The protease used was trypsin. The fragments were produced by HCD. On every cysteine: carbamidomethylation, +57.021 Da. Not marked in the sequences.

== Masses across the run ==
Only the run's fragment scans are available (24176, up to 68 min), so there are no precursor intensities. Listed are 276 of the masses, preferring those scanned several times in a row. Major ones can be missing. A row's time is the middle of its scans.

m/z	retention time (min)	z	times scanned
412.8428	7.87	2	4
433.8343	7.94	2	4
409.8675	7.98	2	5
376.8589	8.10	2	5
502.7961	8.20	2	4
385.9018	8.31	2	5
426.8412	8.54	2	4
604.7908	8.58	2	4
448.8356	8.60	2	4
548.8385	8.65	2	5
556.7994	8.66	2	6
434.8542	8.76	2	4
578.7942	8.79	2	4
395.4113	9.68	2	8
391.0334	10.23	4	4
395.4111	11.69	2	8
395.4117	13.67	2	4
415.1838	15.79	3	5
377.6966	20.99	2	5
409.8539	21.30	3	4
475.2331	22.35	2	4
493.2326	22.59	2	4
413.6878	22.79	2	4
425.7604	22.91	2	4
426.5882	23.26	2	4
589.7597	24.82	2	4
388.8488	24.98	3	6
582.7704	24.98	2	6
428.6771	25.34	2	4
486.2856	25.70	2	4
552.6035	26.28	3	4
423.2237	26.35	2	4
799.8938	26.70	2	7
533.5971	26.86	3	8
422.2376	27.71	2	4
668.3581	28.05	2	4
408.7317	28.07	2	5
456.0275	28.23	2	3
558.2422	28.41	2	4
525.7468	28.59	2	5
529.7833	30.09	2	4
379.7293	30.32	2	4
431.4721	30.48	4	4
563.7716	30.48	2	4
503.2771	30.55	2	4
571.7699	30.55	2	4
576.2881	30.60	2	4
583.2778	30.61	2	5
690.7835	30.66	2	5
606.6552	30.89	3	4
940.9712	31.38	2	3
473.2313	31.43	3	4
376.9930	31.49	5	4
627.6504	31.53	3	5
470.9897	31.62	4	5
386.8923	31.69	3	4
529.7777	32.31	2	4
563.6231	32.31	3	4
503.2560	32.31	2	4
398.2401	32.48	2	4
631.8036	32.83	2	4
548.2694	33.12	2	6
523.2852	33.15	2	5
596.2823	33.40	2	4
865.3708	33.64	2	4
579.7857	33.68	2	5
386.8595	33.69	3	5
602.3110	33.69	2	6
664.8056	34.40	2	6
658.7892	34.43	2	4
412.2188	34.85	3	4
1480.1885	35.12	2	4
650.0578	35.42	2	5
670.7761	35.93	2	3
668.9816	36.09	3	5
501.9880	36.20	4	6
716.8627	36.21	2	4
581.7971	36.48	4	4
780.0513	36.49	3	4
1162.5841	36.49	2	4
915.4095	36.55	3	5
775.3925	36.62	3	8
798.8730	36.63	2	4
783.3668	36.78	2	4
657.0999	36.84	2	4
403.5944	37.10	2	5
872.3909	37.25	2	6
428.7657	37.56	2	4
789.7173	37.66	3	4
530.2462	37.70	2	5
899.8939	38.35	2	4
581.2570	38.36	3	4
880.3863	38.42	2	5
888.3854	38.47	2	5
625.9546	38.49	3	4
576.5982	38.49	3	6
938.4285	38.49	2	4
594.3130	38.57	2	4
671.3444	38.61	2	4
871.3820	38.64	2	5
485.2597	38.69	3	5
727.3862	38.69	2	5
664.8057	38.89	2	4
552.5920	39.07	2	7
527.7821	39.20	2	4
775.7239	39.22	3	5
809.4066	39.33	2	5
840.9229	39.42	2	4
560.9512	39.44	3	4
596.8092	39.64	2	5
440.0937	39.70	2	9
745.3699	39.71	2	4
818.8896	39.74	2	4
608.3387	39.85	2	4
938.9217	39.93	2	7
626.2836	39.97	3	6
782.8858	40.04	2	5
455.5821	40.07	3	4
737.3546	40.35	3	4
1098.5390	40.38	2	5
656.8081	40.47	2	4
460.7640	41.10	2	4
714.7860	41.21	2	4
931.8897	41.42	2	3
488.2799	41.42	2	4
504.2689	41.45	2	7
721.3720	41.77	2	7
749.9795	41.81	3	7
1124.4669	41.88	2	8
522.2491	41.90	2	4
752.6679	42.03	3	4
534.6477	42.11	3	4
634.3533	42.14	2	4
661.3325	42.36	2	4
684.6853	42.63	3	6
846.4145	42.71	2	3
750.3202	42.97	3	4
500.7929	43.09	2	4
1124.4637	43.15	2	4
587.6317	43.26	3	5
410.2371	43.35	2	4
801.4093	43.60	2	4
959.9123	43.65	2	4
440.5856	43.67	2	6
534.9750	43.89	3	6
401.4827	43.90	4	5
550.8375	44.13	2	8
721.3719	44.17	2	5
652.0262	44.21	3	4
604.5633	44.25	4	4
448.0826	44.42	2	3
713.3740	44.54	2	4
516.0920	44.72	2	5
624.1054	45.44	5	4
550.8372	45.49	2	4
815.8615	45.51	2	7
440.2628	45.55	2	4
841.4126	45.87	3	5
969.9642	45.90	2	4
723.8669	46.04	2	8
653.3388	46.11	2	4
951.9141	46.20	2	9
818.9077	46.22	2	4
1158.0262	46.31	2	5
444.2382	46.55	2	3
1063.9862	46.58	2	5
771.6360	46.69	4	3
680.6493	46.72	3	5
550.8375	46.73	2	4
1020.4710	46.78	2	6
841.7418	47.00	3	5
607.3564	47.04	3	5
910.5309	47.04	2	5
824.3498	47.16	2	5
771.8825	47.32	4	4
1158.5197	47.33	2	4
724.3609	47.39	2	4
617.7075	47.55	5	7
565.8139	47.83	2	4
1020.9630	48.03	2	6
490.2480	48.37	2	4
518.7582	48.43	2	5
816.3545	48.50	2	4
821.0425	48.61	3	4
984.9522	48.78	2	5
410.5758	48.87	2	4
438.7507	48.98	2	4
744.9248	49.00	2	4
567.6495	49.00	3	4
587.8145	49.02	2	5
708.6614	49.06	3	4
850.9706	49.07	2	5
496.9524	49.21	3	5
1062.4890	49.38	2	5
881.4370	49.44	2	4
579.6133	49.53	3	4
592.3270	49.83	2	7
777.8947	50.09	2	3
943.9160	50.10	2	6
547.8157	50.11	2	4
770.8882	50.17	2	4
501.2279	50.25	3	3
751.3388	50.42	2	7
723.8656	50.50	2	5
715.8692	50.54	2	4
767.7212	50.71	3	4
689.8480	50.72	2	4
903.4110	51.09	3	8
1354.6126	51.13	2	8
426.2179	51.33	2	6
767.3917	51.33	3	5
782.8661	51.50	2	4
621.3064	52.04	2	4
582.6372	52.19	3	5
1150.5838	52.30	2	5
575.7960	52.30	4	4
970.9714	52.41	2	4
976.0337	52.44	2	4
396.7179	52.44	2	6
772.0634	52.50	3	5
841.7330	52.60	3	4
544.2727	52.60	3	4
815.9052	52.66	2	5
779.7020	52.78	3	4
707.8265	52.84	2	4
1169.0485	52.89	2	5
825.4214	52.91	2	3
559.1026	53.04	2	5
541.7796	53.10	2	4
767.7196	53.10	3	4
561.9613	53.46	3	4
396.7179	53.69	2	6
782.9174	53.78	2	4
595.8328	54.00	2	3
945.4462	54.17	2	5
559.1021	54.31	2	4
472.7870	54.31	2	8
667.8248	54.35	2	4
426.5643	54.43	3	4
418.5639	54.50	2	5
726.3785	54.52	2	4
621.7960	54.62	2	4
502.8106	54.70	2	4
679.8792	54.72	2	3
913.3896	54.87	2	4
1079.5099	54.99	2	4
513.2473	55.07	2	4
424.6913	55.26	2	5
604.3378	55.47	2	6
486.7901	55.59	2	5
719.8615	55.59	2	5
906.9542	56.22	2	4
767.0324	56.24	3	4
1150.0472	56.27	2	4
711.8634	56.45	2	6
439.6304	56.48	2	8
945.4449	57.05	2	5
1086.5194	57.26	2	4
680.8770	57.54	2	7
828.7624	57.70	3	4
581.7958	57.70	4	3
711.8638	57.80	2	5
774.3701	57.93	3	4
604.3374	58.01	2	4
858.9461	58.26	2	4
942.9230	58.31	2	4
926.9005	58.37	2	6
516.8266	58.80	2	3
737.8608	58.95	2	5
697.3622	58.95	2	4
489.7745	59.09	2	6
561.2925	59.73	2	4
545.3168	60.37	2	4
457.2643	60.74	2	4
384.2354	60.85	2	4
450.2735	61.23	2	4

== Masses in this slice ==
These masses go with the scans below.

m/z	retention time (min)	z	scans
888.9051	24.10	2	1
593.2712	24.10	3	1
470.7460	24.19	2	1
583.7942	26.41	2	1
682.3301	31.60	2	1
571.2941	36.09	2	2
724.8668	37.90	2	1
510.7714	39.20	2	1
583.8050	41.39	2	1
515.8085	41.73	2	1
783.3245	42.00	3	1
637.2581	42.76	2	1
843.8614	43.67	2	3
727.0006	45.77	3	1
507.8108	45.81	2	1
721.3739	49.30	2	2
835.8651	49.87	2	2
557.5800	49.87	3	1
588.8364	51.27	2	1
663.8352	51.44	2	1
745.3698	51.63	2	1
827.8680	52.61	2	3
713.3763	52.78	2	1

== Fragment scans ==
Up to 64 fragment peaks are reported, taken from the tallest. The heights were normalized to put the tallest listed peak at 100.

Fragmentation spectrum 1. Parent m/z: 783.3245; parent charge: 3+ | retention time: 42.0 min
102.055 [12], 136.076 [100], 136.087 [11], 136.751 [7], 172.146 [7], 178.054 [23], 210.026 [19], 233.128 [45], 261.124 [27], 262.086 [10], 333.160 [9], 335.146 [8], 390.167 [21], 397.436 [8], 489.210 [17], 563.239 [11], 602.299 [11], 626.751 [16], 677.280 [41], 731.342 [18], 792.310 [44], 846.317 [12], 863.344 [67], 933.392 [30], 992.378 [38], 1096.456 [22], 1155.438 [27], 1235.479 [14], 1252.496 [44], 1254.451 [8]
Assignment: M(ox)GGVQLESDYPYEADNNNCR
ID confidence: 99%
Lower-ranked matches: none found
Annotation: 102.055 is immonium E, 136.076 is immonium Y, 233.128 is int YP-CO, 261.124 is int YP, 262.086 is b3, 335.146 is y2, 390.167 is int PYE, 489.210 is b5, 563.239 is y4, 602.299 is b6, 626.751 is y10^2, 677.280 is y5, 731.342 is b7, 792.310 is y6, 846.317 is y7-NH3, 863.344 is y7, 933.392 is b9, 992.378 is y8, 1096.456 is b10, 1155.438 is y9, 1235.479 is y10-NH3, 1252.496 is y10

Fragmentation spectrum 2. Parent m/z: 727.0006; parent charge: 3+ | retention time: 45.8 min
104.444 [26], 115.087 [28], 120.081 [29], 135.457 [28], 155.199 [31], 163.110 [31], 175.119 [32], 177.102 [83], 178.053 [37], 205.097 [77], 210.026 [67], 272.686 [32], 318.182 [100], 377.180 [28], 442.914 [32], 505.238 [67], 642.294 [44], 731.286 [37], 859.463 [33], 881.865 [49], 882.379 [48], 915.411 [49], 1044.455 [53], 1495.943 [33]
Assignment: GFLVSTLECQECLHQSDR
ID confidence: 99%
Lower-ranked matches: none found
Annotation: 120.081 is immonium F, 175.119 is y1, 177.102 is a2, 205.097 is b2, 318.182 is b3, 377.180 is y3, 505.238 is y4, 642.294 is y5, 915.411 is y7, 1044.455 is y8

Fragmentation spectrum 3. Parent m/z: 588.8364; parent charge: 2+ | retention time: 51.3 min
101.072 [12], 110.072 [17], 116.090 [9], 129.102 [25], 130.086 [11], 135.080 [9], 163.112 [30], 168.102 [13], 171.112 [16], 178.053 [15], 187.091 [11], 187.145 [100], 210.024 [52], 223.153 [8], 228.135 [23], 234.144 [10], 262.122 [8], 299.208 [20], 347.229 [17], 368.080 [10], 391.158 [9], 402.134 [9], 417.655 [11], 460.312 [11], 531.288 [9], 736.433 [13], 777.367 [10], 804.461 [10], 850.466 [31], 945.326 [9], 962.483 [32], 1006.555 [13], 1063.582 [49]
Assignment: IGGVNFEILSK
ID confidence: 99%
Lower-ranked matches: none found
Annotation: 129.102 is y1-H2O, 130.086 is y1-NH3, 171.112 is b2, 228.135 is b3, 234.144 is y2, 347.229 is y3, 391.158 is int NFE, 460.312 is y4, 850.466 is y7, 1006.555 is y9, 1063.582 is y10

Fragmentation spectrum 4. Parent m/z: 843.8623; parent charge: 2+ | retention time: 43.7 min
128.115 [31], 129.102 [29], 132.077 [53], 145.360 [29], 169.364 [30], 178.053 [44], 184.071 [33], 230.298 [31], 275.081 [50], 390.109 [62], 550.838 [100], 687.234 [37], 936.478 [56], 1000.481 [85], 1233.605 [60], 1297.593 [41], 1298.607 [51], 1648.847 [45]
Assignment: NCDPEAPLM(ox)M(ox)YVSK
ID confidence: 60%
Lower-ranked matches: none found
Annotation: 129.102 is y1-H2O, 275.081 is b2, 390.109 is b3, 687.234 is b6, 936.478 is y8-CH4SO, 1000.481 is y8, 1297.593 is y11, 1298.607 is y11+i

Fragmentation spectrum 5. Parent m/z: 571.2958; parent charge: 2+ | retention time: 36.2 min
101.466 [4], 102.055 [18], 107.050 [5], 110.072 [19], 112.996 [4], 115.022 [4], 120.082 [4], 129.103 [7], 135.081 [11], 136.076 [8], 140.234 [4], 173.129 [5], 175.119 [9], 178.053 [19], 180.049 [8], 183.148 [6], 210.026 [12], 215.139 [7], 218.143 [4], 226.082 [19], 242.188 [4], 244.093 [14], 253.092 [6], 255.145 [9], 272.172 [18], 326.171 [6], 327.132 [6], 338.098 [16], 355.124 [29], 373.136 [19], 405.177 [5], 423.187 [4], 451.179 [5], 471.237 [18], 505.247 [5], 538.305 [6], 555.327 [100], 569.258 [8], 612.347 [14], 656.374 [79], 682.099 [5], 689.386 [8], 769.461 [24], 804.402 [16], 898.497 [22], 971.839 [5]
Assignment: ENEITPSVPR
ID confidence: 99%
Lower-ranked matches: none found
Annotation: 102.055 is a1, 175.119 is y1, 215.139 is int IT, 226.082 is b2-H2O, 244.093 is b2, 255.145 is y2-NH3, 272.172 is y2, 355.124 is b3-H2O, 373.136 is b3, 538.305 is y5-NH3, 555.327 is y5, 569.258 is b5-H2O, 656.374 is y6, 769.461 is y7, 898.497 is y8

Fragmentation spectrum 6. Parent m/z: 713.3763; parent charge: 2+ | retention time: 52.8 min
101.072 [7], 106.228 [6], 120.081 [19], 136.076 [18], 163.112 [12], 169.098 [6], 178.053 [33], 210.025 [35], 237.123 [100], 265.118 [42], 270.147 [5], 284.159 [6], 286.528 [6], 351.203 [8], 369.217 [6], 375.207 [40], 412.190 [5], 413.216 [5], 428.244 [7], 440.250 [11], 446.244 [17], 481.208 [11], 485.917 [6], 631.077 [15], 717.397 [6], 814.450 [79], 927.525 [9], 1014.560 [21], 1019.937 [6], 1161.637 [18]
Assignment: TYFSLPATVAPMK
ID confidence: 99%
Lower-ranked matches: none found
Annotation: 120.081 is immonium F, 136.076 is immonium Y, 169.098 is int PA, 237.123 is a2, 265.118 is b2, 270.147 is int PAT, 375.207 is y3, 412.190 is b3, 440.250 is int PATVA, 446.244 is y4, 481.208 is b4-H2O, 717.397 is y7, 814.450 is y8, 1014.560 is y10, 1161.637 is y11

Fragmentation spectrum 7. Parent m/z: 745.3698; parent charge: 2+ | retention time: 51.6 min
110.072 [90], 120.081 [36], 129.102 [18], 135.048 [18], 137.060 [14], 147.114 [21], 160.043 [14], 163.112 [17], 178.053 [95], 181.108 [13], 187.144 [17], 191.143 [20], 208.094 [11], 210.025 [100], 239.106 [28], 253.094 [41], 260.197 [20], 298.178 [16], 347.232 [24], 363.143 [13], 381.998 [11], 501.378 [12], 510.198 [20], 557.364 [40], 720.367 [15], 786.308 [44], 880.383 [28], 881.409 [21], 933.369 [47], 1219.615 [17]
Assignment: HN(deam)QEFEFPLSLK
ID confidence: 98%
Lower-ranked matches: none found
Annotation: 110.072 is immonium H, 120.081 is immonium F, 129.102 is y1-H2O, 147.114 is y1, 253.094 is b2, 260.197 is y2, 298.178 is int PLS, 347.232 is y3, 363.143 is b3-H2O, 510.198 is b4, 557.364 is y5, 786.308 is b6, 933.369 is b7, 1219.615 is y10-H2O

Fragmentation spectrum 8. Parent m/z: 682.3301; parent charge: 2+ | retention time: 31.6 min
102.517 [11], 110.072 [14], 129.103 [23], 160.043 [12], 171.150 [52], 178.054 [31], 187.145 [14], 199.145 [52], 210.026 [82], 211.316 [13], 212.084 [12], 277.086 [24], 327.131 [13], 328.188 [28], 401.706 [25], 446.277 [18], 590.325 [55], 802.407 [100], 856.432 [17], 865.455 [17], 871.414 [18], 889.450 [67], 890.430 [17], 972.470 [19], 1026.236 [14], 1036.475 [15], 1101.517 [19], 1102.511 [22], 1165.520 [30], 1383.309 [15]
Assignment: VVEM(ox)SPDGSGTLR
ID confidence: 99%
Lower-ranked matches: none found
Annotation: 171.150 is a2, 199.145 is b2, 277.086 is int EM(ox), 328.188 is b3, 401.706 is y8^2, 446.277 is y4, 590.325 is y6, 802.407 is y8, 889.450 is y9, 1036.475 is y10, 1101.517 is y11-CH4SO, 1102.511 is y11-CH4SO+i, 1165.520 is y11

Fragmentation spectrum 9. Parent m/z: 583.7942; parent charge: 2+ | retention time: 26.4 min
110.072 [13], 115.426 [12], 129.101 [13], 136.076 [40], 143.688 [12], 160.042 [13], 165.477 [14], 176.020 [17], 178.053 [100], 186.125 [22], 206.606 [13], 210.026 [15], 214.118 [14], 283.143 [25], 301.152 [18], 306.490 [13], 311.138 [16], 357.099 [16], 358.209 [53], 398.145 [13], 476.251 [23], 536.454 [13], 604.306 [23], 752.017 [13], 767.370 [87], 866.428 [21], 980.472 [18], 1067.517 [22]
Assignment: VSNVYQNQSK
ID confidence: 99%
Lower-ranked matches: none found
Annotation: 129.101 is y1-H2O, 136.076 is immonium Y, 186.125 is int NV-CO, 214.118 is int NV, 283.143 is b3-H2O, 301.152 is b3, 476.251 is y4, 604.306 is y5, 767.370 is y6, 866.428 is y7, 980.472 is y8, 1067.517 is y9

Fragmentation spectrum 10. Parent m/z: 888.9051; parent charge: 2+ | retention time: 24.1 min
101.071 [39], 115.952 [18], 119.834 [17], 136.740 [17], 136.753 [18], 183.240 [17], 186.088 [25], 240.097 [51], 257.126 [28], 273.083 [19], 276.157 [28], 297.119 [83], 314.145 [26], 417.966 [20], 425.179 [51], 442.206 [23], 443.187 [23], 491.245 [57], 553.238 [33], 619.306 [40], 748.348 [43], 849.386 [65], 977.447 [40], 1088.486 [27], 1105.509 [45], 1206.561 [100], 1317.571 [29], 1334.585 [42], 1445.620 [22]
Assignment: EGQQQTQQTEQSQEK
ID confidence: 98%
Lower-ranked matches: none found
Annotation: 101.071 is immonium Q, 186.088 is int GQ, 257.126 is int QQ, 276.157 is y2, 297.119 is b3-H2O, 314.145 is int GQQ, 425.179 is b4-H2O, 442.206 is int GQQQ, 443.187 is b4, 491.245 is y4, 553.238 is b5-H2O, 619.306 is y5, 748.348 is y6, 849.386 is y7, 977.447 is y8, 1088.486 is y9-NH3, 1105.509 is y9, 1206.561 is y10, 1317.571 is y11-NH3

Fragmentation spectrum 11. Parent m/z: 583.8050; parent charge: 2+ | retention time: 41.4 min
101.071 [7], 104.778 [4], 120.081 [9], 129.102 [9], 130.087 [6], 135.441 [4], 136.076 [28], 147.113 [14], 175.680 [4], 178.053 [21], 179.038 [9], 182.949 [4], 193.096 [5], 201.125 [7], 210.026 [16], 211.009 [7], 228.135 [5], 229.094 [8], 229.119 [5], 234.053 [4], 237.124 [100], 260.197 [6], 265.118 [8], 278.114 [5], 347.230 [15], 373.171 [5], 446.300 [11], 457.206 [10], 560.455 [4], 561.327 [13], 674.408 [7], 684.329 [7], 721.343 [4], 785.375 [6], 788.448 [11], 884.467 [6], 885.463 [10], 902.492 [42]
Assignment: TYNNLDVSLK
ID confidence: 99%
Lower-ranked matches: none found
Annotation: 129.102 is y1-H2O, 130.087 is y1-NH3, 136.076 is immonium Y, 147.113 is y1, 201.125 is int SL, 228.135 is int NL, 229.094 is int NN, 229.119 is int LD, 237.124 is a2, 260.197 is y2, 265.118 is b2, 278.114 is int YN, 347.230 is y3, 446.300 is y4, 457.206 is int NNLD, 561.327 is y5, 674.408 is y6, 788.448 is y7, 885.463 is y8-NH3, 902.492 is y8

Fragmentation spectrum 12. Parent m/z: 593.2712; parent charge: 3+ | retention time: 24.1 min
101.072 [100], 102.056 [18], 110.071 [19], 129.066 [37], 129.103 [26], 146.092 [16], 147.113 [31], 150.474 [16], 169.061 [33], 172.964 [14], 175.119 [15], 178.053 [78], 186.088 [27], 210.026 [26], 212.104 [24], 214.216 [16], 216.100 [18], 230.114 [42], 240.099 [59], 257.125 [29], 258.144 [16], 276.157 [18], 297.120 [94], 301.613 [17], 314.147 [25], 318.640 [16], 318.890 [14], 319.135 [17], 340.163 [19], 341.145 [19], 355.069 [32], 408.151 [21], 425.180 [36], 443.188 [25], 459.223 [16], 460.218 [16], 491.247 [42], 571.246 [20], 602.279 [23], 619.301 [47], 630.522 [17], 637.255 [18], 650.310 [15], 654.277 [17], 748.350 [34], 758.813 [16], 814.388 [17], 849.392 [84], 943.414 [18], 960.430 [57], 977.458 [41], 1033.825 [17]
Assignment: EGQQQTQQTEQSQEK picked at isotope +1
ID confidence: 99%
Lower-ranked matches: none found
Annotation: 101.072 is immonium Q, 102.056 is a1, 129.103 is y1-H2O, 147.113 is y1, 169.061 is b2-H2O, 186.088 is int GQ, 212.104 is int QT-H2O, 216.100 is int QS, 230.114 is int QT, 257.125 is int QQ, 258.144 is y2-H2O, 276.157 is y2, 297.120 is b3-H2O, 314.147 is int GQQ, 425.180 is b4-H2O, 443.188 is b4, 459.223 is int TQQT, 491.247 is y4, 571.246 is b5, 602.279 is y5-NH3, 619.301 is y5, 654.277 is b6-H2O, 748.350 is y6, 849.392 is y7, 960.430 is y8-NH3, 977.458 is y8

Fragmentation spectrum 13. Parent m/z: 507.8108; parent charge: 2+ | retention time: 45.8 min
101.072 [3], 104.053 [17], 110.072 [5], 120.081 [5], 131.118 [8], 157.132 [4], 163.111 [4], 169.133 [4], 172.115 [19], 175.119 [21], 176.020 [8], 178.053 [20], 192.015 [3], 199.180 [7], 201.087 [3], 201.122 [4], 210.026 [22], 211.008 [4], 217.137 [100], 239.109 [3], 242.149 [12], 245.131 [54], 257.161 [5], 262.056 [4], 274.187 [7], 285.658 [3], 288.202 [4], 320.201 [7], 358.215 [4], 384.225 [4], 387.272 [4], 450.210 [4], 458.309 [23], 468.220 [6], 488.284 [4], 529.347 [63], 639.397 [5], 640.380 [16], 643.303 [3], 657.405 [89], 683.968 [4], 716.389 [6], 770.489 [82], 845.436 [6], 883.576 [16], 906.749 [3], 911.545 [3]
Assignment: MLIQAAIVR
ID confidence: 99%
Lower-ranked matches: none found
Annotation: 101.072 is immonium Q, 104.053 is immonium M, 175.119 is y1, 217.137 is a2, 242.149 is int IQ, 245.131 is b2, 257.161 is y2-NH3, 274.187 is y2, 358.215 is b3, 384.225 is int IQAA, 387.272 is y3, 458.309 is y4, 529.347 is y5, 640.380 is y6-NH3, 657.405 is y6, 770.489 is y7, 883.576 is y8

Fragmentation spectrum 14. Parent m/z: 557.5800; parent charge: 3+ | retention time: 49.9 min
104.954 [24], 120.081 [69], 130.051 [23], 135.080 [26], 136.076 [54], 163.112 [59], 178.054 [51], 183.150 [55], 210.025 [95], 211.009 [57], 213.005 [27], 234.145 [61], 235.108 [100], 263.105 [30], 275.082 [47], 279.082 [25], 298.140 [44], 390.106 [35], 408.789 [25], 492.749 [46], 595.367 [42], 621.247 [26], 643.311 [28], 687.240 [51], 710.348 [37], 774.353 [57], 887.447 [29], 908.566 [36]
Assignment: NCDPEAPLMM(ox)YVSK
ID confidence: 98%
Lower-ranked matches: none found
Annotation: 136.076 is immonium Y, 234.145 is y2, 275.082 is b2, 298.140 is int PEA, 390.106 is b3, 492.749 is y8^2, 643.311 is y5, 687.240 is b6, 774.353 is y6, 887.447 is y7

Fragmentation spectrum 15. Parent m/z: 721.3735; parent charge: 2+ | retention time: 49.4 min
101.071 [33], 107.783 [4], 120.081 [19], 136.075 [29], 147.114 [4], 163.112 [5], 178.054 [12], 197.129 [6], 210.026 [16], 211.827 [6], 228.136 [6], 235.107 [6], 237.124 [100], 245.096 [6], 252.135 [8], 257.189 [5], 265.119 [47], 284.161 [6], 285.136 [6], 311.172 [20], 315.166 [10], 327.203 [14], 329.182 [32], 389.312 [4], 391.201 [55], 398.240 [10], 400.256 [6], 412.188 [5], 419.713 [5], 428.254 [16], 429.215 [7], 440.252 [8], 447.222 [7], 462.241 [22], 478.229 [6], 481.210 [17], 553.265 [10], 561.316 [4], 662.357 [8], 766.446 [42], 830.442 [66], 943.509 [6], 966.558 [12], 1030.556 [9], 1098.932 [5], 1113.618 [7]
Compared with scan 6, this peptide measures about 15.99 Da heavier. Recurring here: scan 6's b2 and b3. Moved by the same mass: that scan's y3 to 391.201, y4 to 462.241, y8 to 830.442, y10 to 1030.556.
Assignment: TYFSLPATVAPM(ox)K
ID confidence: 99%
Lower-ranked matches: none found
Annotation: 120.081 is immonium F, 136.075 is immonium Y, 147.114 is y1, 235.107 is int FS, 237.124 is a2, 245.096 is int PM(ox), 265.119 is b2, 327.203 is y3-CH4SO, 391.201 is y3, 398.240 is y4-CH4SO, 412.188 is b3, 440.252 is int PATVA, 462.241 is y4, 481.210 is b4-H2O, 561.316 is y5, 662.357 is y6, 766.446 is y8-CH4SO, 830.442 is y8, 943.509 is y9, 966.558 is y10-CH4SO, 1030.556 is y10

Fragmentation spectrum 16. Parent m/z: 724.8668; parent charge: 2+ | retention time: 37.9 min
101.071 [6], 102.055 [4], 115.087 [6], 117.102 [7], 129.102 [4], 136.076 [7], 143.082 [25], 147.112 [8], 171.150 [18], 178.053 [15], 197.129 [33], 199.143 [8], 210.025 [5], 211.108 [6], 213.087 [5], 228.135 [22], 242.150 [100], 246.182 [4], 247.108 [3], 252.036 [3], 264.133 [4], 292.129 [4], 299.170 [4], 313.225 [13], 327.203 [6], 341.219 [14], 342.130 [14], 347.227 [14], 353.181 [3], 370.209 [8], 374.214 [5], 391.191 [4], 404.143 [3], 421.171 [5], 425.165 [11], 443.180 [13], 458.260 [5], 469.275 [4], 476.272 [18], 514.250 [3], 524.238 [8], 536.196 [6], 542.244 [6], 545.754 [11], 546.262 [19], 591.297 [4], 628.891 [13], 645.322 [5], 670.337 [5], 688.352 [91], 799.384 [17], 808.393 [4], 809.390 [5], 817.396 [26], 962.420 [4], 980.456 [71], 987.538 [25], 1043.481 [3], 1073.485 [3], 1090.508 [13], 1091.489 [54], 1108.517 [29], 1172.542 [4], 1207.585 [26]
Assignment: AAVVQYEPDETVK
ID confidence: 99%
Lower-ranked matches: none found
Annotation: 101.071 is immonium Q, 102.055 is immonium E, 115.087 is a2, 129.102 is y1-H2O, 136.076 is immonium Y, 143.082 is b2, 147.112 is y1, 171.150 is int VV-CO, 199.143 is int VV, 213.087 is int PD, 228.135 is int VQ, 242.150 is b3, 246.182 is y2, 264.133 is int QY-CO, 292.129 is int QY, 313.225 is a4, 327.203 is int VVQ, 341.219 is b4, 342.130 is int EPD, 347.227 is y3, 421.171 is int QYE, 443.180 is int PDET, 458.260 is y4-H2O, 469.275 is b5, 476.272 is y4, 542.244 is int PDETV, 545.754 is y9-H2O^2, 591.297 is y5, 645.322 is y11-NH3^2, 670.337 is y6-H2O, 688.352 is y6, 799.384 is y7-H2O, 817.396 is y7, 980.456 is y8, 1090.508 is y9-H2O, 1091.489 is y9-NH3, 1108.517 is y9, 1207.585 is y10

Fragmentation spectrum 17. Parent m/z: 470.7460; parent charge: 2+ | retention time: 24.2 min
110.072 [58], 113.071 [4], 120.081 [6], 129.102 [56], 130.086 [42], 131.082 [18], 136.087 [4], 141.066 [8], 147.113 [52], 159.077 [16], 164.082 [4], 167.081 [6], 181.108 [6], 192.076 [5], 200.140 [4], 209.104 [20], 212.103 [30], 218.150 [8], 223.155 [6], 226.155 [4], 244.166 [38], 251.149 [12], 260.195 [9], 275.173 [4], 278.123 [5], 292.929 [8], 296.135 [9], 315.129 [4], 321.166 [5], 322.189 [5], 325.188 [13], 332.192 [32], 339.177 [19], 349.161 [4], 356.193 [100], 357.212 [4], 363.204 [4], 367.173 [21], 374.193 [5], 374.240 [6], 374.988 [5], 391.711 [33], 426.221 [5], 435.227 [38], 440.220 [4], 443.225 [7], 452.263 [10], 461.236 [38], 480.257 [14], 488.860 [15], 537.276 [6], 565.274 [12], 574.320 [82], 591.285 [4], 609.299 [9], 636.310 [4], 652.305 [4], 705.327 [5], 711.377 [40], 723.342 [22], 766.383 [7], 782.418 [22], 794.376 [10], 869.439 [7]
Assignment: ASAHLEGGAK
ID confidence: 99%
Lower-ranked matches: none found
Annotation: 110.072 is immonium H, 129.102 is y1-H2O, 130.086 is y1-NH3, 131.082 is a2, 141.066 is b2-H2O, 147.113 is y1, 159.077 is b2, 181.108 is int AH-CO, 200.140 is y2-H2O, 209.104 is int AH, 212.103 is b3-H2O, 218.150 is y2, 223.155 is int HL-CO, 251.149 is int HL, 275.173 is y3, 278.123 is int SAH-H2O, 296.135 is int SAH, 315.129 is int EGGA, 322.189 is int AHL, 332.192 is y4, 339.177 is a4, 349.161 is b4-H2O, 356.193 is y7^2, 367.173 is b4, 391.711 is y8^2, 426.221 is y9-H2O^2, 435.227 is y9^2, 443.225 is y5-H2O, 452.263 is a5, 461.236 is y5, 480.257 is b5, 574.320 is y6, 591.285 is b6-H2O, 609.299 is b6, 705.327 is b8-H2O, 711.377 is y7, 723.342 is b8, 766.383 is a9, 782.418 is y8, 794.376 is b9

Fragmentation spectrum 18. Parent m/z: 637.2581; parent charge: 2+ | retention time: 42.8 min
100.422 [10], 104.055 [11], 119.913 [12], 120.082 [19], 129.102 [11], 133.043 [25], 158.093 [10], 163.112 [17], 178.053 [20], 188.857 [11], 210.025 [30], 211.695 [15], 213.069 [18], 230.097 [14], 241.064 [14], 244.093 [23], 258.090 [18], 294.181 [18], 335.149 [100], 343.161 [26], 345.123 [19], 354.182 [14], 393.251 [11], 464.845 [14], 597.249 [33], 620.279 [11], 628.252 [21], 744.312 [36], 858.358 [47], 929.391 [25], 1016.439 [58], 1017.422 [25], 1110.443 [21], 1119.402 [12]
Assignment: CPSANFFDCR
ID confidence: 99%
Lower-ranked matches: none found
Annotation: 120.082 is immonium F, 133.043 is a1, 158.093 is y1-NH3, 230.097 is a2, 258.090 is b2, 335.149 is y2, 345.123 is b3, 597.249 is y4, 628.252 is parent-H2O^2, 744.312 is y5, 858.358 is y6, 929.391 is y7, 1016.439 is y8

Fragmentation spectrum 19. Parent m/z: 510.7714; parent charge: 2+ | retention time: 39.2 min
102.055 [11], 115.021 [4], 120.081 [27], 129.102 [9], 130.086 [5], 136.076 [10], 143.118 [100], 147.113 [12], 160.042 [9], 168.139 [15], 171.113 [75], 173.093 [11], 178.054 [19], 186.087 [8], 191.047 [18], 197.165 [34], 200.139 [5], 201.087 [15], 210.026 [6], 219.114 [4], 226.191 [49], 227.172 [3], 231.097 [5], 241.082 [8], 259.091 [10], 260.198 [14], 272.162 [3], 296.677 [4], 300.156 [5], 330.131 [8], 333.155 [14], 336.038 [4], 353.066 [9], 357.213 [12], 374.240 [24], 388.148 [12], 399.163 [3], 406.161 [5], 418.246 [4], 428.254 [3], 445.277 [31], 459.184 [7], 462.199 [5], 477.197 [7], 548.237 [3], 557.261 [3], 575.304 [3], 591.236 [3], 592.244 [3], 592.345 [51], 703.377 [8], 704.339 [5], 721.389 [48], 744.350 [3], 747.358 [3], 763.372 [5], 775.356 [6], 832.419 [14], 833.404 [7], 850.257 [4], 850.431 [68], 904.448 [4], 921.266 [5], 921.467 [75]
Assignment: VAEEFANLK
ID confidence: 99%
Lower-ranked matches: none found
Annotation: 102.055 is immonium E, 120.081 is immonium F, 129.102 is y1-H2O, 130.086 is y1-NH3, 143.118 is a2, 147.113 is y1, 171.113 is b2, 173.093 is int AE-CO, 186.087 is int AN, 201.087 is int AE, 219.114 is int FA, 231.097 is int EE-CO, 241.082 is int EE-H2O, 259.091 is int EE, 260.198 is y2, 272.162 is a3, 296.677 is y5^2, 300.156 is b3, 330.131 is int AEE, 333.155 is int FAN, 357.213 is y3-NH3, 374.240 is y3, 388.148 is int EEF-H2O, 406.161 is int EEF, 428.254 is y4-NH3, 445.277 is y4, 462.199 is int EFAN, 477.197 is int AEEF, 592.345 is y5, 703.377 is y6-H2O, 721.389 is y6, 832.419 is y7-H2O, 833.404 is y7-NH3, 850.431 is y7, 904.448 is y8-NH3, 921.467 is y8

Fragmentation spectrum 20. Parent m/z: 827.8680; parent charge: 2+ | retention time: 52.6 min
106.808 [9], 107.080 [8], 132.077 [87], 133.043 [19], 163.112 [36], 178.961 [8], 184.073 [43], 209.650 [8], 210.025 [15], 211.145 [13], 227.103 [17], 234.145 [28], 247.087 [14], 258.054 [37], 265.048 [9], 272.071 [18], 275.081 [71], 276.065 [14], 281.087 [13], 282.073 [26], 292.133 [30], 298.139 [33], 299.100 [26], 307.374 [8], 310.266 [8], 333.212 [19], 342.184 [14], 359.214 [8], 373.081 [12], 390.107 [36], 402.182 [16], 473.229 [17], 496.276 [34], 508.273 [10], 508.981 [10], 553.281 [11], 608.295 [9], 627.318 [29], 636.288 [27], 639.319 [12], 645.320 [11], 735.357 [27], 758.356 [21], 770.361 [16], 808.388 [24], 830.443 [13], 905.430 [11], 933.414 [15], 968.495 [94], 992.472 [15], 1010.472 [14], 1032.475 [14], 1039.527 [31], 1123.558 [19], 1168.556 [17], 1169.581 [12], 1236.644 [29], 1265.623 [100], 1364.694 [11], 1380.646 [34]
Compared with scan 14, the neutral mass is about 16.00 Da lighter. The peaks in common include that scan's b2, b3 and y2. Moved by the same mass: that scan's y5 to 627.318, y6 to 758.356.
Assignment: NCDPEAPLMMYVSK
ID confidence: 99%
Lower-ranked matches: none found
Annotation: 133.043 is immonium C(cam), 211.145 is int PL, 227.103 is int PE, 234.145 is y2, 247.087 is a2, 258.054 is b2-NH3, 275.081 is b2, 276.065 is int CD, 298.139 is int PEA, 333.212 is y3, 342.184 is int PLM, 373.081 is b3-NH3, 390.107 is b3, 496.276 is y4, 508.273 is int PEAPL, 627.318 is y5, 636.288 is int PLMMY, 639.319 is int PEAPLM, 735.357 is int PLMMYV, 758.356 is y6, 968.495 is y8, 1039.527 is y9, 1168.556 is y10, 1265.623 is y11, 1380.646 is y12

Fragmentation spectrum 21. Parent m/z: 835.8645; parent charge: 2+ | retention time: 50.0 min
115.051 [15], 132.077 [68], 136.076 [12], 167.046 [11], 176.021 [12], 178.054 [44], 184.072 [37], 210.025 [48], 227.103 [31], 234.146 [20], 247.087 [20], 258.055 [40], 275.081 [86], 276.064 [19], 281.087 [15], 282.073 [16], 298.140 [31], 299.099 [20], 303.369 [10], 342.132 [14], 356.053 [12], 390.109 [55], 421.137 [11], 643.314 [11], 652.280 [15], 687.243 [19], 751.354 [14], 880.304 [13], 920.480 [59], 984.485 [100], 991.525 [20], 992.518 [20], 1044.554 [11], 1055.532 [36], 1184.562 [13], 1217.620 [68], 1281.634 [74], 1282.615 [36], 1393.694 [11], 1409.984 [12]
The same neutral mass as scan 14, at another charge and at about the same time. Shared peaks include scan 14's b2, b3, b6, y2 and y5.
Assignment: NCDPEAPLMM(ox)YVSK
ID confidence: 95%
Lower-ranked matches: NCDPEAPLM(ox)MYVSK (5%)
Annotation (top candidate): 136.076 is immonium Y, 227.103 is int PE, 234.146 is y2, 247.087 is a2, 258.055 is b2-NH3, 275.081 is b2, 276.064 is int CD, 298.140 is int PEA, 342.132 is int DPE, 390.109 is b3, 643.314 is y5, 687.243 is b6, 751.354 is int PLMM(ox)YV, 984.485 is y8, 991.525 is y9-CH4SO, 1055.532 is y9, 1184.562 is y10, 1217.620 is y11-CH4SO, 1281.634 is y11

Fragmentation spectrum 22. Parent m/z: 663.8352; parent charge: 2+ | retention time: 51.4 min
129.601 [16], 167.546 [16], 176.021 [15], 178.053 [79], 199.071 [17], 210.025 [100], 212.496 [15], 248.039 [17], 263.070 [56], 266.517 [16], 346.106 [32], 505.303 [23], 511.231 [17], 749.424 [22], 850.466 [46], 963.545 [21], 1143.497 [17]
Assignment: M(ox)DTLTMLTSGIK
ID confidence: 90%
Lower-ranked matches: none found
Annotation: 199.071 is b2-CH4SO, 263.070 is b2, 346.106 is b3-H2O, 505.303 is y5, 749.424 is y7, 850.466 is y8, 963.545 is y9

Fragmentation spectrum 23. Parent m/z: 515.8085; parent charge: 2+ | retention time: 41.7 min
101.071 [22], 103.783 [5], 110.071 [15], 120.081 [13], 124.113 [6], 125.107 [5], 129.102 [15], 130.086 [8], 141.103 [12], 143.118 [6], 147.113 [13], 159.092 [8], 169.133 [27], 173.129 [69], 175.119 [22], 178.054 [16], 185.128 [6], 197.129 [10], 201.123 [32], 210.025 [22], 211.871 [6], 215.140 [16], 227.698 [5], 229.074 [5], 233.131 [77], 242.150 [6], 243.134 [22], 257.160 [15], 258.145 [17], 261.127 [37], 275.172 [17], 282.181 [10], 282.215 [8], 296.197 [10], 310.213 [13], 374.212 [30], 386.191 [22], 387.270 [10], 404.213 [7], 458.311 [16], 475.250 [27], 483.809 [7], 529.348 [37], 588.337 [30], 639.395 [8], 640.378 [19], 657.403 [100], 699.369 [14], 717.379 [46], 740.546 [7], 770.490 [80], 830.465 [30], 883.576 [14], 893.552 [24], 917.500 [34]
Against scan 13, the neutral mass is about 16.00 Da heavier. Shared peaks include that scan's y1, y3, y4, y5, y6, y7 and y8. Shifted by that mass: that scan's b2 to 261.127, b3 to 374.212.
Assignment: M(ox)LIQAAIVR
ID confidence: 99%
Lower-ranked matches: none found
Annotation: 101.071 is immonium Q, 175.119 is y1, 197.129 is b2-CH4SO, 233.131 is a2, 257.160 is y2-NH3, 261.127 is b2, 310.213 is b3-CH4SO, 374.212 is b3, 387.270 is y3, 458.311 is y4, 483.809 is parent-CH4SO^2, 529.348 is y5, 640.378 is y6-NH3, 657.403 is y6, 770.490 is y7, 883.576 is y8

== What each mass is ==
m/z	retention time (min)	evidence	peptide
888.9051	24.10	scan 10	EGQQQTQQTEQSQEK
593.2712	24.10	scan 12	EGQQQTQQTEQSQEK picked at isotope +1
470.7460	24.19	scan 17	ASAHLEGGAK
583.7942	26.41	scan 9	VSNVYQNQSK
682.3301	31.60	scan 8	VVEM(ox)SPDGSGTLR
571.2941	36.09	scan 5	ENEITPSVPR
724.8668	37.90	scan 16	AAVVQYEPDETVK
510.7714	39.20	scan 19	VAEEFANLK
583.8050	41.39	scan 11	TYNNLDVSLK
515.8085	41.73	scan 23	M(ox)LIQAAIVR
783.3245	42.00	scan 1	M(ox)GGVQLESDYPYEADNNNCR
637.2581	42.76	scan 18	CPSANFFDCR
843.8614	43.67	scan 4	NCDPEAPLM(ox)M(ox)YVSK (uncertain)
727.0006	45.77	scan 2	GFLVSTLECQECLHQSDR
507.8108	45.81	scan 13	MLIQAAIVR
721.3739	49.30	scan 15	TYFSLPATVAPM(ox)K
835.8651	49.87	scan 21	NCDPEAPLMM(ox)YVSK (site uncertain)
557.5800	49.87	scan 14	NCDPEAPLMM(ox)YVSK
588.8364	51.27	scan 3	IGGVNFEILSK
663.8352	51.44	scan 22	M(ox)DTLTMLTSGIK
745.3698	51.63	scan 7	HN(deam)QEFEFPLSLK
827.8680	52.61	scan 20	NCDPEAPLMMYVSK
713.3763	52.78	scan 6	TYFSLPATVAPMK